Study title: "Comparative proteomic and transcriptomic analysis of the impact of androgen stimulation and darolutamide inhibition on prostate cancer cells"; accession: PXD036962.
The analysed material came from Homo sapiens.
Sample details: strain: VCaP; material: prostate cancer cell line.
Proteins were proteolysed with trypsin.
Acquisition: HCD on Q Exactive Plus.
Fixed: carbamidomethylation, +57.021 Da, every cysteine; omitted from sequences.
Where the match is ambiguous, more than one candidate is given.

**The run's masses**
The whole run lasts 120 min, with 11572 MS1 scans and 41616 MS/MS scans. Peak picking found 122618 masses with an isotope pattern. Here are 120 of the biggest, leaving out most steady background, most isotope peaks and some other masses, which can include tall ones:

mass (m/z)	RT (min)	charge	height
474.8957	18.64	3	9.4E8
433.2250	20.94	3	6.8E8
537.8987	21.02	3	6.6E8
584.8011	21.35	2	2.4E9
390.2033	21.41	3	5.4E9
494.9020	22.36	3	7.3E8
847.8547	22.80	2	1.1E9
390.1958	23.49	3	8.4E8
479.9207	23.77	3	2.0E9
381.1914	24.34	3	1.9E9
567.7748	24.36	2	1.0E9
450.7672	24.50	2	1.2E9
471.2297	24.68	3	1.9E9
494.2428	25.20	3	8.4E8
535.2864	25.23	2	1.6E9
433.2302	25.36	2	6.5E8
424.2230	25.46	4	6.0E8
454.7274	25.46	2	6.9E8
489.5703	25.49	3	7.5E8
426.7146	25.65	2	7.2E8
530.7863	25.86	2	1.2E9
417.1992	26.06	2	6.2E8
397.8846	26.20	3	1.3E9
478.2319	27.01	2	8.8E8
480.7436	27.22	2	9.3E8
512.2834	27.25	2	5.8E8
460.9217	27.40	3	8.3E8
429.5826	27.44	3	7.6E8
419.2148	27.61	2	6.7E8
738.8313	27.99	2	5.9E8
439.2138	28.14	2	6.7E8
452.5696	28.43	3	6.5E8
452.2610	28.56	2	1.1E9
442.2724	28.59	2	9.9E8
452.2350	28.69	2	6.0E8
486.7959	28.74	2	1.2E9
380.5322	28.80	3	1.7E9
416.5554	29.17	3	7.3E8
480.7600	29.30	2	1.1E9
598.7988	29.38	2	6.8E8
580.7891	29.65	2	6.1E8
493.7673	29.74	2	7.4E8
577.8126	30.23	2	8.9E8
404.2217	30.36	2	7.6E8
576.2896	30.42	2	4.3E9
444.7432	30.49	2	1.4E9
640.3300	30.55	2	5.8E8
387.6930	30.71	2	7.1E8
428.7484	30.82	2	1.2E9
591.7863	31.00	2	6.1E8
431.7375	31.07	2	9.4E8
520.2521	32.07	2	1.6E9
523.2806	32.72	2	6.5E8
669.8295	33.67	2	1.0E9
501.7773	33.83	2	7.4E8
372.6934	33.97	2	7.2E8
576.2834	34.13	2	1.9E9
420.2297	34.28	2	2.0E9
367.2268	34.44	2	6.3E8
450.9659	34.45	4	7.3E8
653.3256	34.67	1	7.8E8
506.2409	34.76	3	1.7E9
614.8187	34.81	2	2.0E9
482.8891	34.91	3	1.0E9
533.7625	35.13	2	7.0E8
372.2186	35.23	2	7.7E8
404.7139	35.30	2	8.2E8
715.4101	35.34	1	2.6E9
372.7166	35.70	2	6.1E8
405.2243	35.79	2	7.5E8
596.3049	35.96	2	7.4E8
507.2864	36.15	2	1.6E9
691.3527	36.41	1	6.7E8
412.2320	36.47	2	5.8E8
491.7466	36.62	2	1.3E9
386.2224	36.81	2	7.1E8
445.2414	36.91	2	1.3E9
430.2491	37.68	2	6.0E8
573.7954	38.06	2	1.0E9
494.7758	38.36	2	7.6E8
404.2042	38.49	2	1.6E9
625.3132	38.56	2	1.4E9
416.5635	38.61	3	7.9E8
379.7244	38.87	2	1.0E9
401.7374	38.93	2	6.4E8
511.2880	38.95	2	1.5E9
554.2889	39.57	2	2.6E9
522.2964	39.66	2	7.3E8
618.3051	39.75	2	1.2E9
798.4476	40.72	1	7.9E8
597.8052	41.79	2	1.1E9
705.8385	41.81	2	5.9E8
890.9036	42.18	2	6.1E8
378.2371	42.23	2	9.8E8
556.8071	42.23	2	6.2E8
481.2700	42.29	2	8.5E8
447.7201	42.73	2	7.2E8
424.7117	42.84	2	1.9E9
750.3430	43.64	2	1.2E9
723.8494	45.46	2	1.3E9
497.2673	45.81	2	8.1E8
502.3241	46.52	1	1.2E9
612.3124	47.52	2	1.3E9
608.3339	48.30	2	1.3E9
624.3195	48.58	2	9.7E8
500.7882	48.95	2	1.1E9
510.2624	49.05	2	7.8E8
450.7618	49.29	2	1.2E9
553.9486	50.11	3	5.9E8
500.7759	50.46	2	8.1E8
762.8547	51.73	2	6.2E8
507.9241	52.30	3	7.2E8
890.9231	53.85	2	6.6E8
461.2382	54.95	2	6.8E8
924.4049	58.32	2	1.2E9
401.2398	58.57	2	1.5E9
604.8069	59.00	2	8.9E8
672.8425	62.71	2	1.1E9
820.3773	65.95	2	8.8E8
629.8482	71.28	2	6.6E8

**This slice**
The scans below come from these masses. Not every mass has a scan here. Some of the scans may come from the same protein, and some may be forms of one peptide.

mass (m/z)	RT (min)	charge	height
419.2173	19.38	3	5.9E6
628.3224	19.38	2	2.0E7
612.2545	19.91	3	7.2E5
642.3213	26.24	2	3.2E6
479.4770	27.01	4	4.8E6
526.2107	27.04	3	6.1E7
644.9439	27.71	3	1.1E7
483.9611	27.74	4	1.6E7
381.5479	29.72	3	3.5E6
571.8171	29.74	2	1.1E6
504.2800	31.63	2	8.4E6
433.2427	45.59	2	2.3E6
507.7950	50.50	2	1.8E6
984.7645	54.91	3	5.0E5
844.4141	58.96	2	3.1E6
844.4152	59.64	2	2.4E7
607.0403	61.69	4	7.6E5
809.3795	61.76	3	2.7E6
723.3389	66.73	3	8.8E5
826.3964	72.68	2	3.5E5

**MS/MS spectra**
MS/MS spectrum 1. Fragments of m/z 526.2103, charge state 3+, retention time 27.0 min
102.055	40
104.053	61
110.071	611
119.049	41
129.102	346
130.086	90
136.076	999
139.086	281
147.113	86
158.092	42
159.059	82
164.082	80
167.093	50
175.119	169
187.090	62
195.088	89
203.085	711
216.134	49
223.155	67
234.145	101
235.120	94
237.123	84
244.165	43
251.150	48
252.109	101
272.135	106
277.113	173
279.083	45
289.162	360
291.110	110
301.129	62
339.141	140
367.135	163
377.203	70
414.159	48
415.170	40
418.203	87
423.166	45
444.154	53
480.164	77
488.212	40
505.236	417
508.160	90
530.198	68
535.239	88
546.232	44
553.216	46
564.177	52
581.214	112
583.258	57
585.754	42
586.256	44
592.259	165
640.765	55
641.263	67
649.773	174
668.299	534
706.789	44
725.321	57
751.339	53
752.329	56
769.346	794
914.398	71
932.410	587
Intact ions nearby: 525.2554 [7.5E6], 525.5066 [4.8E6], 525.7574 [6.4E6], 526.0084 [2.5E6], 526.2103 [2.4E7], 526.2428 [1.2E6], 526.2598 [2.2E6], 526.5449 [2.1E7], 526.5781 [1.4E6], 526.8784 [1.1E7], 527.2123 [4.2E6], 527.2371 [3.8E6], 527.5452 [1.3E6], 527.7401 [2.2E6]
Interpreted peaks: y1 +R at 175.119; y2 +N at 289.162; y3 +E at 418.203; y4 +S at 505.236; y5 +Y at 668.299; y6 +T at 769.346; y7 +Y at 932.410; y8^2+ +H at 535.239; y10^2+ +GG at 592.259; y11^2+ +N[Deamidated] at 649.773; b2 +M[Oxidation]M at 279.083; y1-NH3 at 158.092; y2-NH3 at 272.135; y4-NH3 at 488.212; y6-H2O at 751.339; y7-H2O at 914.398; y10-H2O^2+ at 583.258; y11-H2O^2+ at 640.765; y11-NH3^2+ at 641.263; b5-CH4SO at 444.154; b6-CH4SO at 581.214; GH-CO internal at 167.093; GH internal at 195.088; GGH internal at 252.109; HY internal at 301.129; N[Deamidated]GGH internal at 367.135; GGHY internal at 415.170; Imm-E at 102.055; Imm-M at 104.053; Imm-H at 110.071; Imm-Y at 136.076
Proposed peptide: M[Oxidation]MN[Deamidated]GGHYTYSENR (about even); or MM[Oxidation]N[Deamidated]GGHYTYSENR (less likely)
The doubt is over which residue is modified.
Source protein: Parkinson disease protein 7 (PARK7, Q99497)

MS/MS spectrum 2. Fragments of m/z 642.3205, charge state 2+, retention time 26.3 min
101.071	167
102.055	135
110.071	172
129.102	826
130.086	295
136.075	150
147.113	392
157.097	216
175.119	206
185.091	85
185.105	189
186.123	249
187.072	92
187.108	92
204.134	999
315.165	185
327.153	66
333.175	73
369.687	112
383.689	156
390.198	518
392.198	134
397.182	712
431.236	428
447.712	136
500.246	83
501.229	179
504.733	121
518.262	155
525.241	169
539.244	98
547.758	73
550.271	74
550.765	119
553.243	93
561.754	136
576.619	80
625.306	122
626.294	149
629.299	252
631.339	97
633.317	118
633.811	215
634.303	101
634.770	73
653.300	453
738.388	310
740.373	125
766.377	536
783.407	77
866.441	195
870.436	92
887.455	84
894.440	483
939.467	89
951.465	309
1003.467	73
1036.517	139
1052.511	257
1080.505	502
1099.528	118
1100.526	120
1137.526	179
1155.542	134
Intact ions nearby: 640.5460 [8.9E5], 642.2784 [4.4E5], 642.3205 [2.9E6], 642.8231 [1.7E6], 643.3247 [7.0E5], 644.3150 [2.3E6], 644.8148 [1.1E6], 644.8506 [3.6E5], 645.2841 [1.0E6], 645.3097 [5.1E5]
Interpreted peaks: y1 +K at 147.113; y2 +G at 204.134; y3 +E at 333.175; y4 +G at 390.198; y6 +LQ at 631.339; y8 +QQ at 887.455; y10 +PD at 1099.528; y10^2+ at 550.271; b1 +[Formyl]-R at 185.105; b3 +PD at 397.182; b4 +Q at 525.241; b5 +Q at 653.300; b5^2+ at 327.153; b6 +L at 766.377; b7 +Q at 894.440; b8 +G at 951.465; b9 +E at 1080.505; b10 +G at 1137.526; y1-H2O at 129.102; y1-NH3 at 130.086; y2-H2O at 186.123; y2-NH3 at 187.108; y3-H2O at 315.165; y5-H2O at 500.246; y5-NH3 at 501.229; y8-NH3 at 870.436; a5 at 625.306; a6 at 738.388; a7 at 866.441; a9 at 1052.511; parent-H2O^2+ at 633.317; parent-NH3^2+ at 633.811; GE internal at 187.072; Imm-Q at 101.071; Imm-E at 102.055; y10 13C at 1100.526
Proposed peptide: [Formyl]-RPDQQLQGEGK (highly likely)
Source protein: SERPINE1 mRNA-binding protein 1 (SERBP1, Q8NC51)

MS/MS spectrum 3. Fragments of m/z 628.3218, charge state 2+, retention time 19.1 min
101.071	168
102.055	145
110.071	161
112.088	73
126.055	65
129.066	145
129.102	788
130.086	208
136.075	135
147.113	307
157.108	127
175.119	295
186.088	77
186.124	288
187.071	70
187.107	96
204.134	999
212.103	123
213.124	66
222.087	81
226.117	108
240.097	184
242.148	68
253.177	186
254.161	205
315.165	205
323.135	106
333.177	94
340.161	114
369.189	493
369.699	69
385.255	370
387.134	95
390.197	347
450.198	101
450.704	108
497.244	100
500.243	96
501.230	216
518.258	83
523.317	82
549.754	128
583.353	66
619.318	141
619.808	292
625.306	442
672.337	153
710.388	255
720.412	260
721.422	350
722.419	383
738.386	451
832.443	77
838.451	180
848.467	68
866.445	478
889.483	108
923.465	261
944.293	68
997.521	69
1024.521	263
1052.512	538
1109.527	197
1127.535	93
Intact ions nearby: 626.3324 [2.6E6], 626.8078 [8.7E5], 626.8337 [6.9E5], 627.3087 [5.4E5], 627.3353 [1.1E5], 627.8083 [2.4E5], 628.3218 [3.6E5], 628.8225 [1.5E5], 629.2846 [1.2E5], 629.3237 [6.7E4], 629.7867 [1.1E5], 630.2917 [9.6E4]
Relative to scan 2, the neutral mass is about 28.00 Da lighter. The peaks in common include scan 2's y1, y2, y3 and y4. Shifted by that mass: that scan's b3 to 369.189, b4 to 497.244, b5 to 625.306, b6 to 738.386, b7 to 866.445.
Interpreted peaks: y1 +K at 147.113; y2 +G at 204.134; y3 +E at 333.177; y4 +G at 390.197; y5 +Q at 518.258; b2 +RP at 254.161; b3 +D at 369.189; b4 +Q at 497.244; b5 +Q at 625.306; b6 +L at 738.386; b6^2+ at 369.699; b7 +Q at 866.445; b8 +G at 923.465; b9 +E at 1052.512; b10 +G at 1109.527; y1-H2O at 129.102; y1-NH3 at 130.086; y2-H2O at 186.124; y2-NH3 at 187.107; y3-H2O at 315.165; y5-H2O at 500.243; y5-NH3 at 501.230; a6 at 710.388; a7 at 838.451; a9 at 1024.521; parent-H2O^2+ at 619.318; parent-NH3^2+ at 619.808; QG internal at 186.088; GE internal at 187.071; QL internal at 242.148; Imm-Q at 101.071; Imm-E at 102.055; Imm-R-NH3 at 112.088
Proposed peptide: RPDQQLQGEGK (almost certain)
Source protein: SERPINE1 mRNA-binding protein 1 (SERBP1, Q8NC51)

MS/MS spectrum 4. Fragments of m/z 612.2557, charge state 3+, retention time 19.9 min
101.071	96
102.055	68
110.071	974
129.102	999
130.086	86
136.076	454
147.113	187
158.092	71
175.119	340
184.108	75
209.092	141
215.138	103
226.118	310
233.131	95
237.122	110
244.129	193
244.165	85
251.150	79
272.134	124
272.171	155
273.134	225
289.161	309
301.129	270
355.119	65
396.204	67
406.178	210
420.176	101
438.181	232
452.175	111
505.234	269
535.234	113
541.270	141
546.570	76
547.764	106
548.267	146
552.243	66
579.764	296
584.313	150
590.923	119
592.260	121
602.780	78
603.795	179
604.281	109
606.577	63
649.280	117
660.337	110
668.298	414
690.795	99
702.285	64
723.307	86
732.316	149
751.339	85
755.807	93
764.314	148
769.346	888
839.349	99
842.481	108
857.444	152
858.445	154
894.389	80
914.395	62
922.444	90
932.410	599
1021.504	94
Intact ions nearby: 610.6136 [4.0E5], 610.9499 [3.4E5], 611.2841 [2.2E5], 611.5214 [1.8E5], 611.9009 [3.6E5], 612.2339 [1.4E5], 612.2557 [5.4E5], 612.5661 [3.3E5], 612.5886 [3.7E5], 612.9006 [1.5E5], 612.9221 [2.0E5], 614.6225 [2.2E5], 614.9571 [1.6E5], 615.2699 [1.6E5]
Interpreted peaks: y1 +R at 175.119; y2 +N at 289.161; y4 +SE at 505.234; y5 +Y at 668.298; y6 +T at 769.346; y7 +Y at 932.410; y8^2+ +H at 535.234; y10^2+ +GG at 592.260; y11^2+ +N at 649.280; b2 +DK at 244.129; b8^2+ at 452.175; y1-NH3 at 158.092; y2-NH3 at 272.134; y6-H2O at 751.339; y7-H2O at 914.395; b2-H2O at 226.118; b7-CH4SO at 702.285; b8-CH4SO at 839.349; parent-CH4SO^3+ at 590.923; parent-NH3^3+ at 606.577; HY-CO internal at 273.134; HY internal at 301.129; Imm-E at 102.055; Imm-H at 110.071; Imm-Y at 136.076
Proposed peptide: DKM[Oxidation]M[Oxidation]NGGHYTYSENR (almost certain)
Source protein: Parkinson disease protein 7 (PARK7, Q99497)

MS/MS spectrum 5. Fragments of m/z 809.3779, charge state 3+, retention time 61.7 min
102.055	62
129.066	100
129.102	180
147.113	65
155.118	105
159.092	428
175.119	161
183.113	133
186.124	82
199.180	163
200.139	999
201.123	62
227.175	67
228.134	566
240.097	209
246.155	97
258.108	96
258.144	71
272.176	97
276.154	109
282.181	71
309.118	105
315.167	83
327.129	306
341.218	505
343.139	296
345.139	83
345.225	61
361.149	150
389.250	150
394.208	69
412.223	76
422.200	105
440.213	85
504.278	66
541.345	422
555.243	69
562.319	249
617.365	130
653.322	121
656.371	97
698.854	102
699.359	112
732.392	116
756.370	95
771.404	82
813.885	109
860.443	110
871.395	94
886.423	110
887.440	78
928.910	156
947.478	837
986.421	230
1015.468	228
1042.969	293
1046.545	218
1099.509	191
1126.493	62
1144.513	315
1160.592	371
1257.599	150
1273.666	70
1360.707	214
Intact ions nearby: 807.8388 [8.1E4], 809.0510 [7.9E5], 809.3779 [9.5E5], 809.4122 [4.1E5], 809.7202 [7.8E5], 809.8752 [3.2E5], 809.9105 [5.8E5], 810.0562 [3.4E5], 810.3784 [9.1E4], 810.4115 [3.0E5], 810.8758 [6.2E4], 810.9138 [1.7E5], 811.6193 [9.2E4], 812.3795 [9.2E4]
Interpreted peaks: y1 +K at 147.113; y2 +E at 276.154; y5 +TGK at 562.319; y12^2+ at 698.854; y13^2+ +D at 756.370; y14^2+ +D at 813.885; y15^2+ +D at 871.395; y16^2+ +D at 928.910; y17^2+ +D at 986.421; y18^2+ +I at 1042.969; y19^2+ +L at 1099.509; b2 +NL at 228.134; b3 +L at 341.218; y1-H2O at 129.102; y2-H2O at 258.144; a2 at 200.139; GKE internal at 315.167; Imm-E at 102.055; y12^2+ 13C at 699.359
Proposed peptide: NLLIDDDDDFSTIRDDTGKEK isolated at M+1 (highly likely)
Source protein: Ubiquitin carboxyl-terminal hydrolase 40 (USP40, Q9NVE5)

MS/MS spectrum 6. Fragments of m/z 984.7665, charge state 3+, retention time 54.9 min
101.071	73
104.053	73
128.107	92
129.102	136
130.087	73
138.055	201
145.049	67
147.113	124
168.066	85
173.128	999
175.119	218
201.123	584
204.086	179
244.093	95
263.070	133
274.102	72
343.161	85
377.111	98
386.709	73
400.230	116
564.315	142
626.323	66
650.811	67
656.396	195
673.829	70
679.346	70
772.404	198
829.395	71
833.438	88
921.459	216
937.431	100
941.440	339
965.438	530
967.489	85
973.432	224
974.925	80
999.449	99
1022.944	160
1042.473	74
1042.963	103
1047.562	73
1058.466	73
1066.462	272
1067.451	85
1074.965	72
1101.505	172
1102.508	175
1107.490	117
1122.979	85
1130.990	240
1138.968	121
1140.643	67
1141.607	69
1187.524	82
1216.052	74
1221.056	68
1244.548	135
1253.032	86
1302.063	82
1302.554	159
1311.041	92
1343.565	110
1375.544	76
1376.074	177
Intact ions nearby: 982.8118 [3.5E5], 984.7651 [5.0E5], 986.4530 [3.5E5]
Interpreted peaks: y1 +R at 175.119; y3 +PQ at 400.230; y6 +ESR at 772.404; y6^2+ at 386.709; y11^2+ at 650.811; y17^2+ at 965.438; y18^2+ +D at 1022.944; y19^2+ +S at 1066.462; y20^2+ +E at 1130.990; y21^2+ +L at 1187.524; y22^2+ +G at 1216.052; y23^2+ +G at 1244.548; y24^2+ +D at 1302.063; b2 +TV at 201.123; y8-NH3 at 999.449; a2 at 173.128; EN internal at 244.093; M[Oxidation]D internal at 263.070; DGGL internal at 343.161; M[Oxidation]DGG internal at 377.111; Imm-Q at 101.071; Imm-M at 104.053; y24^2+ 13C at 1302.554
Proposed peptide: TVM[Oxidation]DGGLESDGPNMTENGLEDESRPQR isolated at M+2 (almost certain)
Source protein: RNA-binding protein FXR2 (FXR2, P51116)

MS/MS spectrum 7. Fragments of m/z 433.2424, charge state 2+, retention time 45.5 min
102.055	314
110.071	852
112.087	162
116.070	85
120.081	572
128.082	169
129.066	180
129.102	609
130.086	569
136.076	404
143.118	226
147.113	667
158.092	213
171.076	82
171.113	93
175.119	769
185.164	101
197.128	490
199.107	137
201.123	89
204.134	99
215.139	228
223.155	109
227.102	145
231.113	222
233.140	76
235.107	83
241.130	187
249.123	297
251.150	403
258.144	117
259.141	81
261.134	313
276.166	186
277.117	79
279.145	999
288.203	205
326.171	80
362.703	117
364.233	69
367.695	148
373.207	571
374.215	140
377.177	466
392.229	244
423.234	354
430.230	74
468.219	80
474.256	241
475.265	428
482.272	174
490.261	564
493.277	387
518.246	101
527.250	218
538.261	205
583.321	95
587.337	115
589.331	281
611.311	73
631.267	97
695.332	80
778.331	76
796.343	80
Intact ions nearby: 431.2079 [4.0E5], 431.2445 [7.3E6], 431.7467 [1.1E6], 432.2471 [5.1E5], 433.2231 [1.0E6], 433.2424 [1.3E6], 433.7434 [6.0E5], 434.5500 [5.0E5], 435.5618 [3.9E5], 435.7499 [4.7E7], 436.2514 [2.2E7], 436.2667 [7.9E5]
Interpreted peaks: y1 +K at 147.113; y3 +PE at 373.207; y4 +T at 474.256; y5 +I at 587.337; y6^2+ +H at 362.703; b2 +[Formyl]-LH at 279.145; b3 +I at 392.229; b4 +T at 493.277; y1-H2O at 129.102; y1-NH3 at 130.086; y2-H2O at 258.144; b2-H2O at 261.134; b3-H2O at 374.215; b4-H2O at 475.265; a2 at 251.150; a3 at 364.233; Imm-E at 102.055; Imm-H at 110.071
Proposed peptide: [Formyl]-LHITPEK (highly likely)
Source protein: Phosphatidylinositol-3-phosphatase SAC1 (SACM1L, Q9NTJ5)

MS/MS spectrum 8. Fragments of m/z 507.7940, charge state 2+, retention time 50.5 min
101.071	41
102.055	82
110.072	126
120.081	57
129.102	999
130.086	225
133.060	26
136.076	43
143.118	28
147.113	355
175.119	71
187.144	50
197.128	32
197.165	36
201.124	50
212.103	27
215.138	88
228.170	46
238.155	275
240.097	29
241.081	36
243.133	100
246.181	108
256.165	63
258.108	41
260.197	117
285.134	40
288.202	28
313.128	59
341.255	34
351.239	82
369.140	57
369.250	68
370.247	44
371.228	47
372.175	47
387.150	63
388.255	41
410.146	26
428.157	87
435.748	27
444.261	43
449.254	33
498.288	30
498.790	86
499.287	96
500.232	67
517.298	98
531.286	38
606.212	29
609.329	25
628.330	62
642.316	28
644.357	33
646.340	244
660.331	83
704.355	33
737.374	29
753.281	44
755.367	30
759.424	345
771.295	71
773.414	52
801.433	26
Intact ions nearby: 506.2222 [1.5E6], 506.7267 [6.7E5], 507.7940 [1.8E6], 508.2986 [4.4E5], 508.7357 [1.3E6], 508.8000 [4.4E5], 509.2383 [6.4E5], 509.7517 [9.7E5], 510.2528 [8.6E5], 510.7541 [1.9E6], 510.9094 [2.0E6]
Interpreted peaks: y1 +K at 147.113; y2 +L at 260.197; y3 +Q at 388.255; y4 +E at 517.298; y5 +E at 646.340; y6 +L at 759.424; y7^2+ +K at 444.261; b2 +[Formyl]-VK at 256.165; b3 +L at 369.250; b4 +E at 498.288; y1-H2O at 129.102; y1-NH3 at 130.086; y3-H2O at 370.247; y3-NH3 at 371.228; y4-H2O at 499.287; y5-H2O at 628.330; y7-NH3^2+ at 435.748; b2-H2O at 238.155; b3-H2O at 351.239; b5-H2O at 609.329; a2 at 228.170; a3 at 341.255; parent-H2O^2+ at 498.790; LE-CO internal at 215.138; EQ-H2O internal at 240.097; LE internal at 243.133; EQ internal at 258.108; EEQ-H2O internal at 369.140; LEE internal at 372.175; EEQ internal at 387.150; LEEQ internal at 500.232; Imm-Q at 101.071; Imm-E at 102.055
Proposed peptide: [Formyl]-VKLEEQLK (highly likely)
Source protein: GrpE protein homolog 1, mitochondrial (GRPEL1, Q9HAV7)

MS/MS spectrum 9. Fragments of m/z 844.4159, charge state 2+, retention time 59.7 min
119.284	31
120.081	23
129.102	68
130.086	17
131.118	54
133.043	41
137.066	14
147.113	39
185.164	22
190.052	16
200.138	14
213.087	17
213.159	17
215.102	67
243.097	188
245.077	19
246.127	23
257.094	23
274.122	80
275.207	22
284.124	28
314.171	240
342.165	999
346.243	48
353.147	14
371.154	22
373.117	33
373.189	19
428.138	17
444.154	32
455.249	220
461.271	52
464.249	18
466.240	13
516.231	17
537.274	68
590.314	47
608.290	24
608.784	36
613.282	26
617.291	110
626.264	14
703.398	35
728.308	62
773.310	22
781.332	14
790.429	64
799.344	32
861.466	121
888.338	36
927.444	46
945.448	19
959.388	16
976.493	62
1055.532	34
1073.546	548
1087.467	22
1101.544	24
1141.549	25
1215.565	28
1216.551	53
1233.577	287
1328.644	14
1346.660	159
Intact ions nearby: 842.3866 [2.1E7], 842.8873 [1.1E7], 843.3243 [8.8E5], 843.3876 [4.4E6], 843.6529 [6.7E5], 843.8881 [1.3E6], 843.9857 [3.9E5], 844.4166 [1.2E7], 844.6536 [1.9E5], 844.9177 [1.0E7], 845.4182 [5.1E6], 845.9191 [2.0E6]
Interpreted peaks: y1 +K at 147.113; y2 +K at 275.207; y3 +A at 346.243; y4 +D at 461.271; y5 +E at 590.314; y6 +L at 703.398; y7 +S at 790.429; y8 +A at 861.466; y9 +D at 976.493; y10 +P at 1073.546; y10^2+ at 537.274; y11 +C at 1233.577; y11^2+ at 617.291; y12 +I at 1346.660; b2 +[Formyl]-DV at 243.097; b3 +V at 342.165; b4 +I at 455.249; y1-H2O at 129.102; y1-NH3 at 130.086; y10-H2O at 1055.532; y11-H2O at 1215.565; y11-NH3 at 1216.551; y11-H2O^2+ at 608.290; y11-NH3^2+ at 608.784; y12-H2O at 1328.644; a2 at 215.102; a3 at 314.171; VI-CO internal at 185.164; AK internal at 200.138; PD internal at 213.087; VI internal at 213.159; ED internal at 245.077; IC-CO internal at 246.127; IC internal at 274.122; PDA internal at 284.124; PDAS internal at 371.154; CPD internal at 373.117; VIC internal at 373.189; CPDA internal at 444.154; PDASLE internal at 613.282; Imm-C(cam) at 133.043
Proposed peptide: [Formyl]-DVVICPDASLEDAKK (highly likely)
Source protein: Parkinson disease protein 7 (PARK7, Q99497)

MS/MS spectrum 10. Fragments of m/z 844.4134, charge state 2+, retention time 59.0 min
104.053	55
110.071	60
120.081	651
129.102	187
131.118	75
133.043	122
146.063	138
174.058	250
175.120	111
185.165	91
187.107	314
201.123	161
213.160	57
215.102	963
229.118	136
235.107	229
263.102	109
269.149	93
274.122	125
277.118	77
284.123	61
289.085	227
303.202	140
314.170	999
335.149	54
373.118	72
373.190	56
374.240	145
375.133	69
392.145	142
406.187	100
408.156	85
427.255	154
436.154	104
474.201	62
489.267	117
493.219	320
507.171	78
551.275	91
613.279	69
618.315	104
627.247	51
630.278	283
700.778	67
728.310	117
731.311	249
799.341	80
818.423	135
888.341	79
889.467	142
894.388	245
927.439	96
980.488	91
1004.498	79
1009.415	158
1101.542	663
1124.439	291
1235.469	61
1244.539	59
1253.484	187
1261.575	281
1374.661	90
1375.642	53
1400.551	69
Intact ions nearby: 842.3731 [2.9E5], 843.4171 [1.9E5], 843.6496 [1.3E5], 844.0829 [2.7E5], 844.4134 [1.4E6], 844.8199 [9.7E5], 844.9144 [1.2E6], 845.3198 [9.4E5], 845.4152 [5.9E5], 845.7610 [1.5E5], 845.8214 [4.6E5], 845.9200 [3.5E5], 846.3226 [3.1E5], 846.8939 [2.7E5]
Interpreted peaks: y2 +K[Formyl]K at 303.202; y3 +A at 374.240; y4 +D at 489.267; y5 +E at 618.315; y7 +SL at 818.423; y8 +A at 889.467; y9 +D at 1004.498; y10 +P at 1101.542; y10^2+ at 551.275; y11 +C at 1261.575; y12 +I at 1374.661; b2 +DV at 215.102; b3 +V at 314.170; b4 +I at 427.255; y1-H2O at 129.102; y11-NH3 at 1244.539; a2 at 187.107; VI-CO internal at 185.165; SL internal at 201.123; VI internal at 213.160; IC internal at 274.122; PDA internal at 284.123; CPD internal at 373.118; VIC internal at 373.190; PDASLE internal at 613.279; Imm-C(cam) at 133.043
Proposed peptide: DVVICPDASLEDAK[Formyl]K (highly likely)
Source protein: Parkinson disease protein 7 (PARK7, Q99497)

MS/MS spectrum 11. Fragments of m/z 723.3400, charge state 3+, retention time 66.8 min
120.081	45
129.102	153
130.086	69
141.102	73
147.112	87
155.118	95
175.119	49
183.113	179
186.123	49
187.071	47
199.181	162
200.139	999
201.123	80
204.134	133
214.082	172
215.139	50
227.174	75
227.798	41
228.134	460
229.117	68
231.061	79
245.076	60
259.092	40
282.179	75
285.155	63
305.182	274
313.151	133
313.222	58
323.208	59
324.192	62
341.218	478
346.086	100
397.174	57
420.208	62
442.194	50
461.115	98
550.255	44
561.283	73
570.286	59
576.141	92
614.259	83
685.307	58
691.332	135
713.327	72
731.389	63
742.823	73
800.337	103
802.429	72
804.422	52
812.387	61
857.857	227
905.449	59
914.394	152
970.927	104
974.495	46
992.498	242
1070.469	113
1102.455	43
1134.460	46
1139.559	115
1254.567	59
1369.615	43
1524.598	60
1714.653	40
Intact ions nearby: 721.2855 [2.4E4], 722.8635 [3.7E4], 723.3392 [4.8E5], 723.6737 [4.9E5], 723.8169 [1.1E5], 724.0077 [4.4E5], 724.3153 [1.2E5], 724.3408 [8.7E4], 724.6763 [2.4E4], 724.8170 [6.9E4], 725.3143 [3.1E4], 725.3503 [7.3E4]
Interpreted peaks: y1 +K at 147.112; y2 +G at 204.134; y3 +T at 305.182; y4 +D at 420.208; y6 +RD at 691.332; y7 +I at 804.422; y9 +ST at 992.498; y10 +F at 1139.559; y10^2+ at 570.286; y12 +DD at 1369.615; y12^2+ at 685.307; y13^2+ +D at 742.823; y14^2+ +D at 800.337; y15^2+ +D at 857.857; y17^2+ +LI at 970.927; b2 +NL at 228.134; b3 +L at 341.218; b8 at 914.394; y1-H2O at 129.102; y1-NH3 at 130.086; y2-H2O at 186.123; y9-H2O at 974.495; y10-H2O^2+ at 561.283; b3-H2O at 323.208; b3-NH3 at 324.192; a2 at 200.139; a3 at 313.222; LL-CO internal at 199.181; ID-CO internal at 201.123; TI internal at 215.139; LL internal at 227.174; ID internal at 229.117; DD internal at 231.061; DDD internal at 346.086; DDDD internal at 461.115; Imm-F at 120.081
Proposed peptide: NLLIDDDDDFSTIRDDTGK (almost certain)
Source protein: Ubiquitin carboxyl-terminal hydrolase 40 (USP40, Q9NVE5)

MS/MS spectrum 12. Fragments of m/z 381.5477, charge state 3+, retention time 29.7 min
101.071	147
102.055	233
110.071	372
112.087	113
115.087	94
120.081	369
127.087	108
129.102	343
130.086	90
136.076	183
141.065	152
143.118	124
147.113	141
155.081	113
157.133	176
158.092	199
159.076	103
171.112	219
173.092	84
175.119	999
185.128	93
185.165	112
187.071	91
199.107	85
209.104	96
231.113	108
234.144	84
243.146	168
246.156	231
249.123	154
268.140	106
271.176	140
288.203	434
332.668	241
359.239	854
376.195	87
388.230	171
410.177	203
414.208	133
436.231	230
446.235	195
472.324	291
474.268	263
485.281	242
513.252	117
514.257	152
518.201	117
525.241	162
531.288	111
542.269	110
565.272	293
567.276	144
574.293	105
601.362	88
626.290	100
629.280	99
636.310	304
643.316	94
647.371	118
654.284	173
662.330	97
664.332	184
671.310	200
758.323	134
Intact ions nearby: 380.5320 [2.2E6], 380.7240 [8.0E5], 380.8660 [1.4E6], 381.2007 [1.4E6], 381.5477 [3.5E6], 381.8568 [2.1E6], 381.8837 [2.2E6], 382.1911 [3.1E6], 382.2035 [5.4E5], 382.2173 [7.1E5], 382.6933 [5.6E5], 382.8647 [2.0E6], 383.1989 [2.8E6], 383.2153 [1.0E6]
Interpreted peaks: y1 +R at 175.119; y2 +L at 288.203; y3 +A at 359.239; y4 +I at 472.324; y5 +E at 601.362; b3 +QRE at 414.208; b4 +Q at 542.269; b5 +E at 671.310; y1-NH3 at 158.092; y2-NH3 at 271.176; b2-NH3 at 268.140; b4-NH3 at 525.241; b5-NH3 at 654.284; a1 at 101.071; a5 at 643.316; Imm-E at 102.055; Imm-R-NH3 at 112.087
Proposed peptide: QREQEIALR (almost certain)
Source protein: GRB10-interacting GYF protein 2 (GIGYF2, Q6Y7W6)

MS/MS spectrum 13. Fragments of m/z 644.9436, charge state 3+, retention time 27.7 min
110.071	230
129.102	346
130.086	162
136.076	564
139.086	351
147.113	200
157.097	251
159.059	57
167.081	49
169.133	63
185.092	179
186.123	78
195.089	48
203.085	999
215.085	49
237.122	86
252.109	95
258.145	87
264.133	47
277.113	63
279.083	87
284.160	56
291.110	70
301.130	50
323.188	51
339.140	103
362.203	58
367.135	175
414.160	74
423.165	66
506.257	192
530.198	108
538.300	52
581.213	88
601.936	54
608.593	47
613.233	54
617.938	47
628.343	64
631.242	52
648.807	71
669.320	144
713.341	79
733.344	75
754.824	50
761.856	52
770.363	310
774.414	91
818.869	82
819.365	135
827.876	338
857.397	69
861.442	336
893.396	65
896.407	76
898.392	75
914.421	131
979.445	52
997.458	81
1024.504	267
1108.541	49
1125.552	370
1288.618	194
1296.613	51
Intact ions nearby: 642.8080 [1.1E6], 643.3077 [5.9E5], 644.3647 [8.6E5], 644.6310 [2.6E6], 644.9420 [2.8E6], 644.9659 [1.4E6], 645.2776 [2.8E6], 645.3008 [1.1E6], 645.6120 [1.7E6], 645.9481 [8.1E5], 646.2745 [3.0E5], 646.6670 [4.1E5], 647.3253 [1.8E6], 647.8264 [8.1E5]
Interpreted peaks: y1 +K at 147.113; y5^2+ at 323.188; y6 +E at 774.414; y7 +S at 861.442; y8 +Y at 1024.504; y9 +T at 1125.552; y10 +Y at 1288.618; y11^2+ +H at 713.341; y13^2+ +GG at 770.363; y14^2+ +N[Deamidated] at 827.876; y15^2+ +M at 893.396; b2 +M[Oxidation]M at 279.083; y1-H2O at 129.102; y1-NH3 at 130.086; y2-H2O at 258.145; y5-NH3 at 628.343; y12-NH3^2+ at 733.344; y13-NH3^2+ at 761.856; y14-H2O^2+ at 818.869; y14-NH3^2+ at 819.365; b2-CH4SO at 215.085; b6-CH4SO at 581.213; GH internal at 195.089; GGH internal at 252.109; HY internal at 301.130; N[Deamidated]GGH internal at 367.135; Imm-H at 110.071; Imm-Y at 136.076
Proposed peptide: M[Oxidation]MN[Deamidated]GGHYTYSENRVEK (highly likely); or MM[Oxidation]N[Deamidated]GGHYTYSENRVEK (less likely)
The doubt is over which residue is modified.
Source protein: Parkinson disease protein 7 (PARK7, Q99497)

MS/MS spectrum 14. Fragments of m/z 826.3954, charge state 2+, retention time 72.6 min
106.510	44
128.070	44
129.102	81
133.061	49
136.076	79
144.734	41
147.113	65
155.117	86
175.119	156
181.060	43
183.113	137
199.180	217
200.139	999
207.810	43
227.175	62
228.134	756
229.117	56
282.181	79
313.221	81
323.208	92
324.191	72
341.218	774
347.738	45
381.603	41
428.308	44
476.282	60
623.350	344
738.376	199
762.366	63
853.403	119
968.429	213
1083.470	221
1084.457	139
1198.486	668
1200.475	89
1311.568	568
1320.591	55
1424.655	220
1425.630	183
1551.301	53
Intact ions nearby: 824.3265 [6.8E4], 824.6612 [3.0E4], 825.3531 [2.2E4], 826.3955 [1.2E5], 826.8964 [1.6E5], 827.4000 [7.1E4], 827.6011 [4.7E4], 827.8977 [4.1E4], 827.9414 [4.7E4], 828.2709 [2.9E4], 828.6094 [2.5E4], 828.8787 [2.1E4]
Relative to scan 11, the neutral mass is about 516.22 Da lighter. Shared peaks include that scan's b2 and b3. Moved by the same mass: scan 11's y9 to 476.282 (y4 here), y10 to 623.350 (y5 here), y12 to 853.403 (y7 here).
Interpreted peaks: y1 +R at 175.119; y4 +STI at 476.282; y5 +F at 623.350; y6 +D at 738.376; y7 +D at 853.403; y8 +D at 968.429; y10 +DD at 1198.486; y11 +I at 1311.568; y12 +L at 1424.655; b2 +NL at 228.134; b3 +L at 341.218; b3-H2O at 323.208; b3-NH3 at 324.191; a2 at 200.139; a3 at 313.221; LL-CO internal at 199.180; LL internal at 227.175; ID internal at 229.117
Proposed peptide: NLLIDDDDDFSTIR (almost certain)
Source protein: Ubiquitin carboxyl-terminal hydrolase 40 (USP40, Q9NVE5)

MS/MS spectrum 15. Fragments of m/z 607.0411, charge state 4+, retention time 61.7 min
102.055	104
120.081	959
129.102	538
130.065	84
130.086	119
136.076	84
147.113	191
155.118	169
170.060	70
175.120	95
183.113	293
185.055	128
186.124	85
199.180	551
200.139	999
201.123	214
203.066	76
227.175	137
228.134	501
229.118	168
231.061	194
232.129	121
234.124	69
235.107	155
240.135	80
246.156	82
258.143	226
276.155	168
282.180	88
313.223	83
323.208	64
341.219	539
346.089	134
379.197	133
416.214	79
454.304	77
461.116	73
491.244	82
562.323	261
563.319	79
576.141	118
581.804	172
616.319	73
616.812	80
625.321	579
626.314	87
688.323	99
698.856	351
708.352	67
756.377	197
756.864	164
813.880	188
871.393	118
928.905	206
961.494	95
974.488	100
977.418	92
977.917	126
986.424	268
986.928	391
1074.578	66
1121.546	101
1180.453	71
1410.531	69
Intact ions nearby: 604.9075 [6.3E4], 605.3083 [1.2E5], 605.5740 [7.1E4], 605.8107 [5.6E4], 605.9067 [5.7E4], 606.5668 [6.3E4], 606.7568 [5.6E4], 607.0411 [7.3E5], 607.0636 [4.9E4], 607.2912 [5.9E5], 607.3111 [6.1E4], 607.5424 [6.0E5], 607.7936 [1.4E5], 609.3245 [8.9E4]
Compared with scan 11, this peptide measures about 257.14 Da heavier. Shared peaks include scan 11's b2, b3 and y1. Shifted by that mass, divided by the ion's charge: scan 11's y3 to 562.323 (y5 here), y10^2+ to 698.856 (y12^2+ here), y12^2+ to 813.880 (y14^2+ here), y13^2+ to 871.393 (y15^2+ here), y14^2+ to 928.905 (y16^2+ here).
Interpreted peaks: y1 +K at 147.113; y2 +E at 276.155; y5 +TGK at 562.323; y10^2+ at 581.804; y11^2+ +S at 625.321; y12^2+ +F at 698.856; y13^2+ +D at 756.377; y14^2+ +D at 813.880; y15^2+ +D at 871.393; y16^2+ +D at 928.905; y17^2+ +D at 986.424; b2 +NL at 228.134; b3 +L at 341.219; b4 +I at 454.304; y1-H2O at 129.102; y1-NH3 at 130.086; y2-H2O at 258.143; y11-H2O^2+ at 616.319; y11-NH3^2+ at 616.812; y17-H2O^2+ at 977.418; y17-NH3^2+ at 977.917; b3-H2O at 323.208; a2 at 200.139; a3 at 313.223; GK internal at 186.124; LL-CO internal at 199.180; ID-CO internal at 201.123; DD-CO internal at 203.066; LL internal at 227.175; ID internal at 229.118; DD internal at 231.061; FS internal at 235.107; DDD internal at 346.089; TGKE internal at 416.214; DDDD internal at 461.116; Imm-E at 102.055; Imm-F at 120.081; y17^2+ 13C at 986.928
Proposed peptide: NLLIDDDDDFSTIRDDTGKEK (almost certain)
Source protein: Ubiquitin carboxyl-terminal hydrolase 40 (USP40, Q9NVE5)

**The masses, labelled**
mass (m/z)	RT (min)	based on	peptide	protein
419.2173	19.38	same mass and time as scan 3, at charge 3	RPDQQLQGEGK	SERBP1
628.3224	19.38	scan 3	RPDQQLQGEGK	SERBP1
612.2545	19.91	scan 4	DKM[Oxidation]M[Oxidation]NGGHYTYSENR	PARK7
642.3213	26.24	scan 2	[Formyl]-RPDQQLQGEGK	SERBP1
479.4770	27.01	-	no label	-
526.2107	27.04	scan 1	M[Oxidation]MN[Deamidated]GGHYTYSENR (site uncertain)	PARK7
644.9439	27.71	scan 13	M[Oxidation]MN[Deamidated]GGHYTYSENRVEK (site uncertain)	PARK7
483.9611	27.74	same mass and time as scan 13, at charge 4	M[Oxidation]MN[Deamidated]GGHYTYSENRVEK (site uncertain)	PARK7
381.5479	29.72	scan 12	QREQEIALR	GIGYF2
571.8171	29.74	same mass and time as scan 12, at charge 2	QREQEIALR	GIGYF2
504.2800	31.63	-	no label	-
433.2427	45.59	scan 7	[Formyl]-LHITPEK	SACM1L
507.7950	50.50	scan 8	[Formyl]-VKLEEQLK	GRPEL1
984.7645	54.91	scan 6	TVM[Oxidation]DGGLESDGPNMTENGLEDESRPQR isolated at M+2	FXR2
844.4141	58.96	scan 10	DVVICPDASLEDAK[Formyl]K	PARK7
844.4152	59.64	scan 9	[Formyl]-DVVICPDASLEDAKK	PARK7
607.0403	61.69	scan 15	NLLIDDDDDFSTIRDDTGKEK	USP40
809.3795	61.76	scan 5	NLLIDDDDDFSTIRDDTGKEK isolated at M+1	USP40
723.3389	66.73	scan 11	NLLIDDDDDFSTIRDDTGK	USP40
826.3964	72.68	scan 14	NLLIDDDDDFSTIR	USP40

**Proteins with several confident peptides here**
- Scans 1, 4, 9, 10 and 13: 4 peptides of Parkinson disease protein 7 (PARK7, Q99497). These scans cover residues 49-63 and 131-148 of its 189 residues.
- Scans 5, 11, 14 and 15: 3 peptides of Ubiquitin carboxyl-terminal hydrolase 40 (USP40, Q9NVE5). These scans cover residues 1168-1188 of its 1235 residues.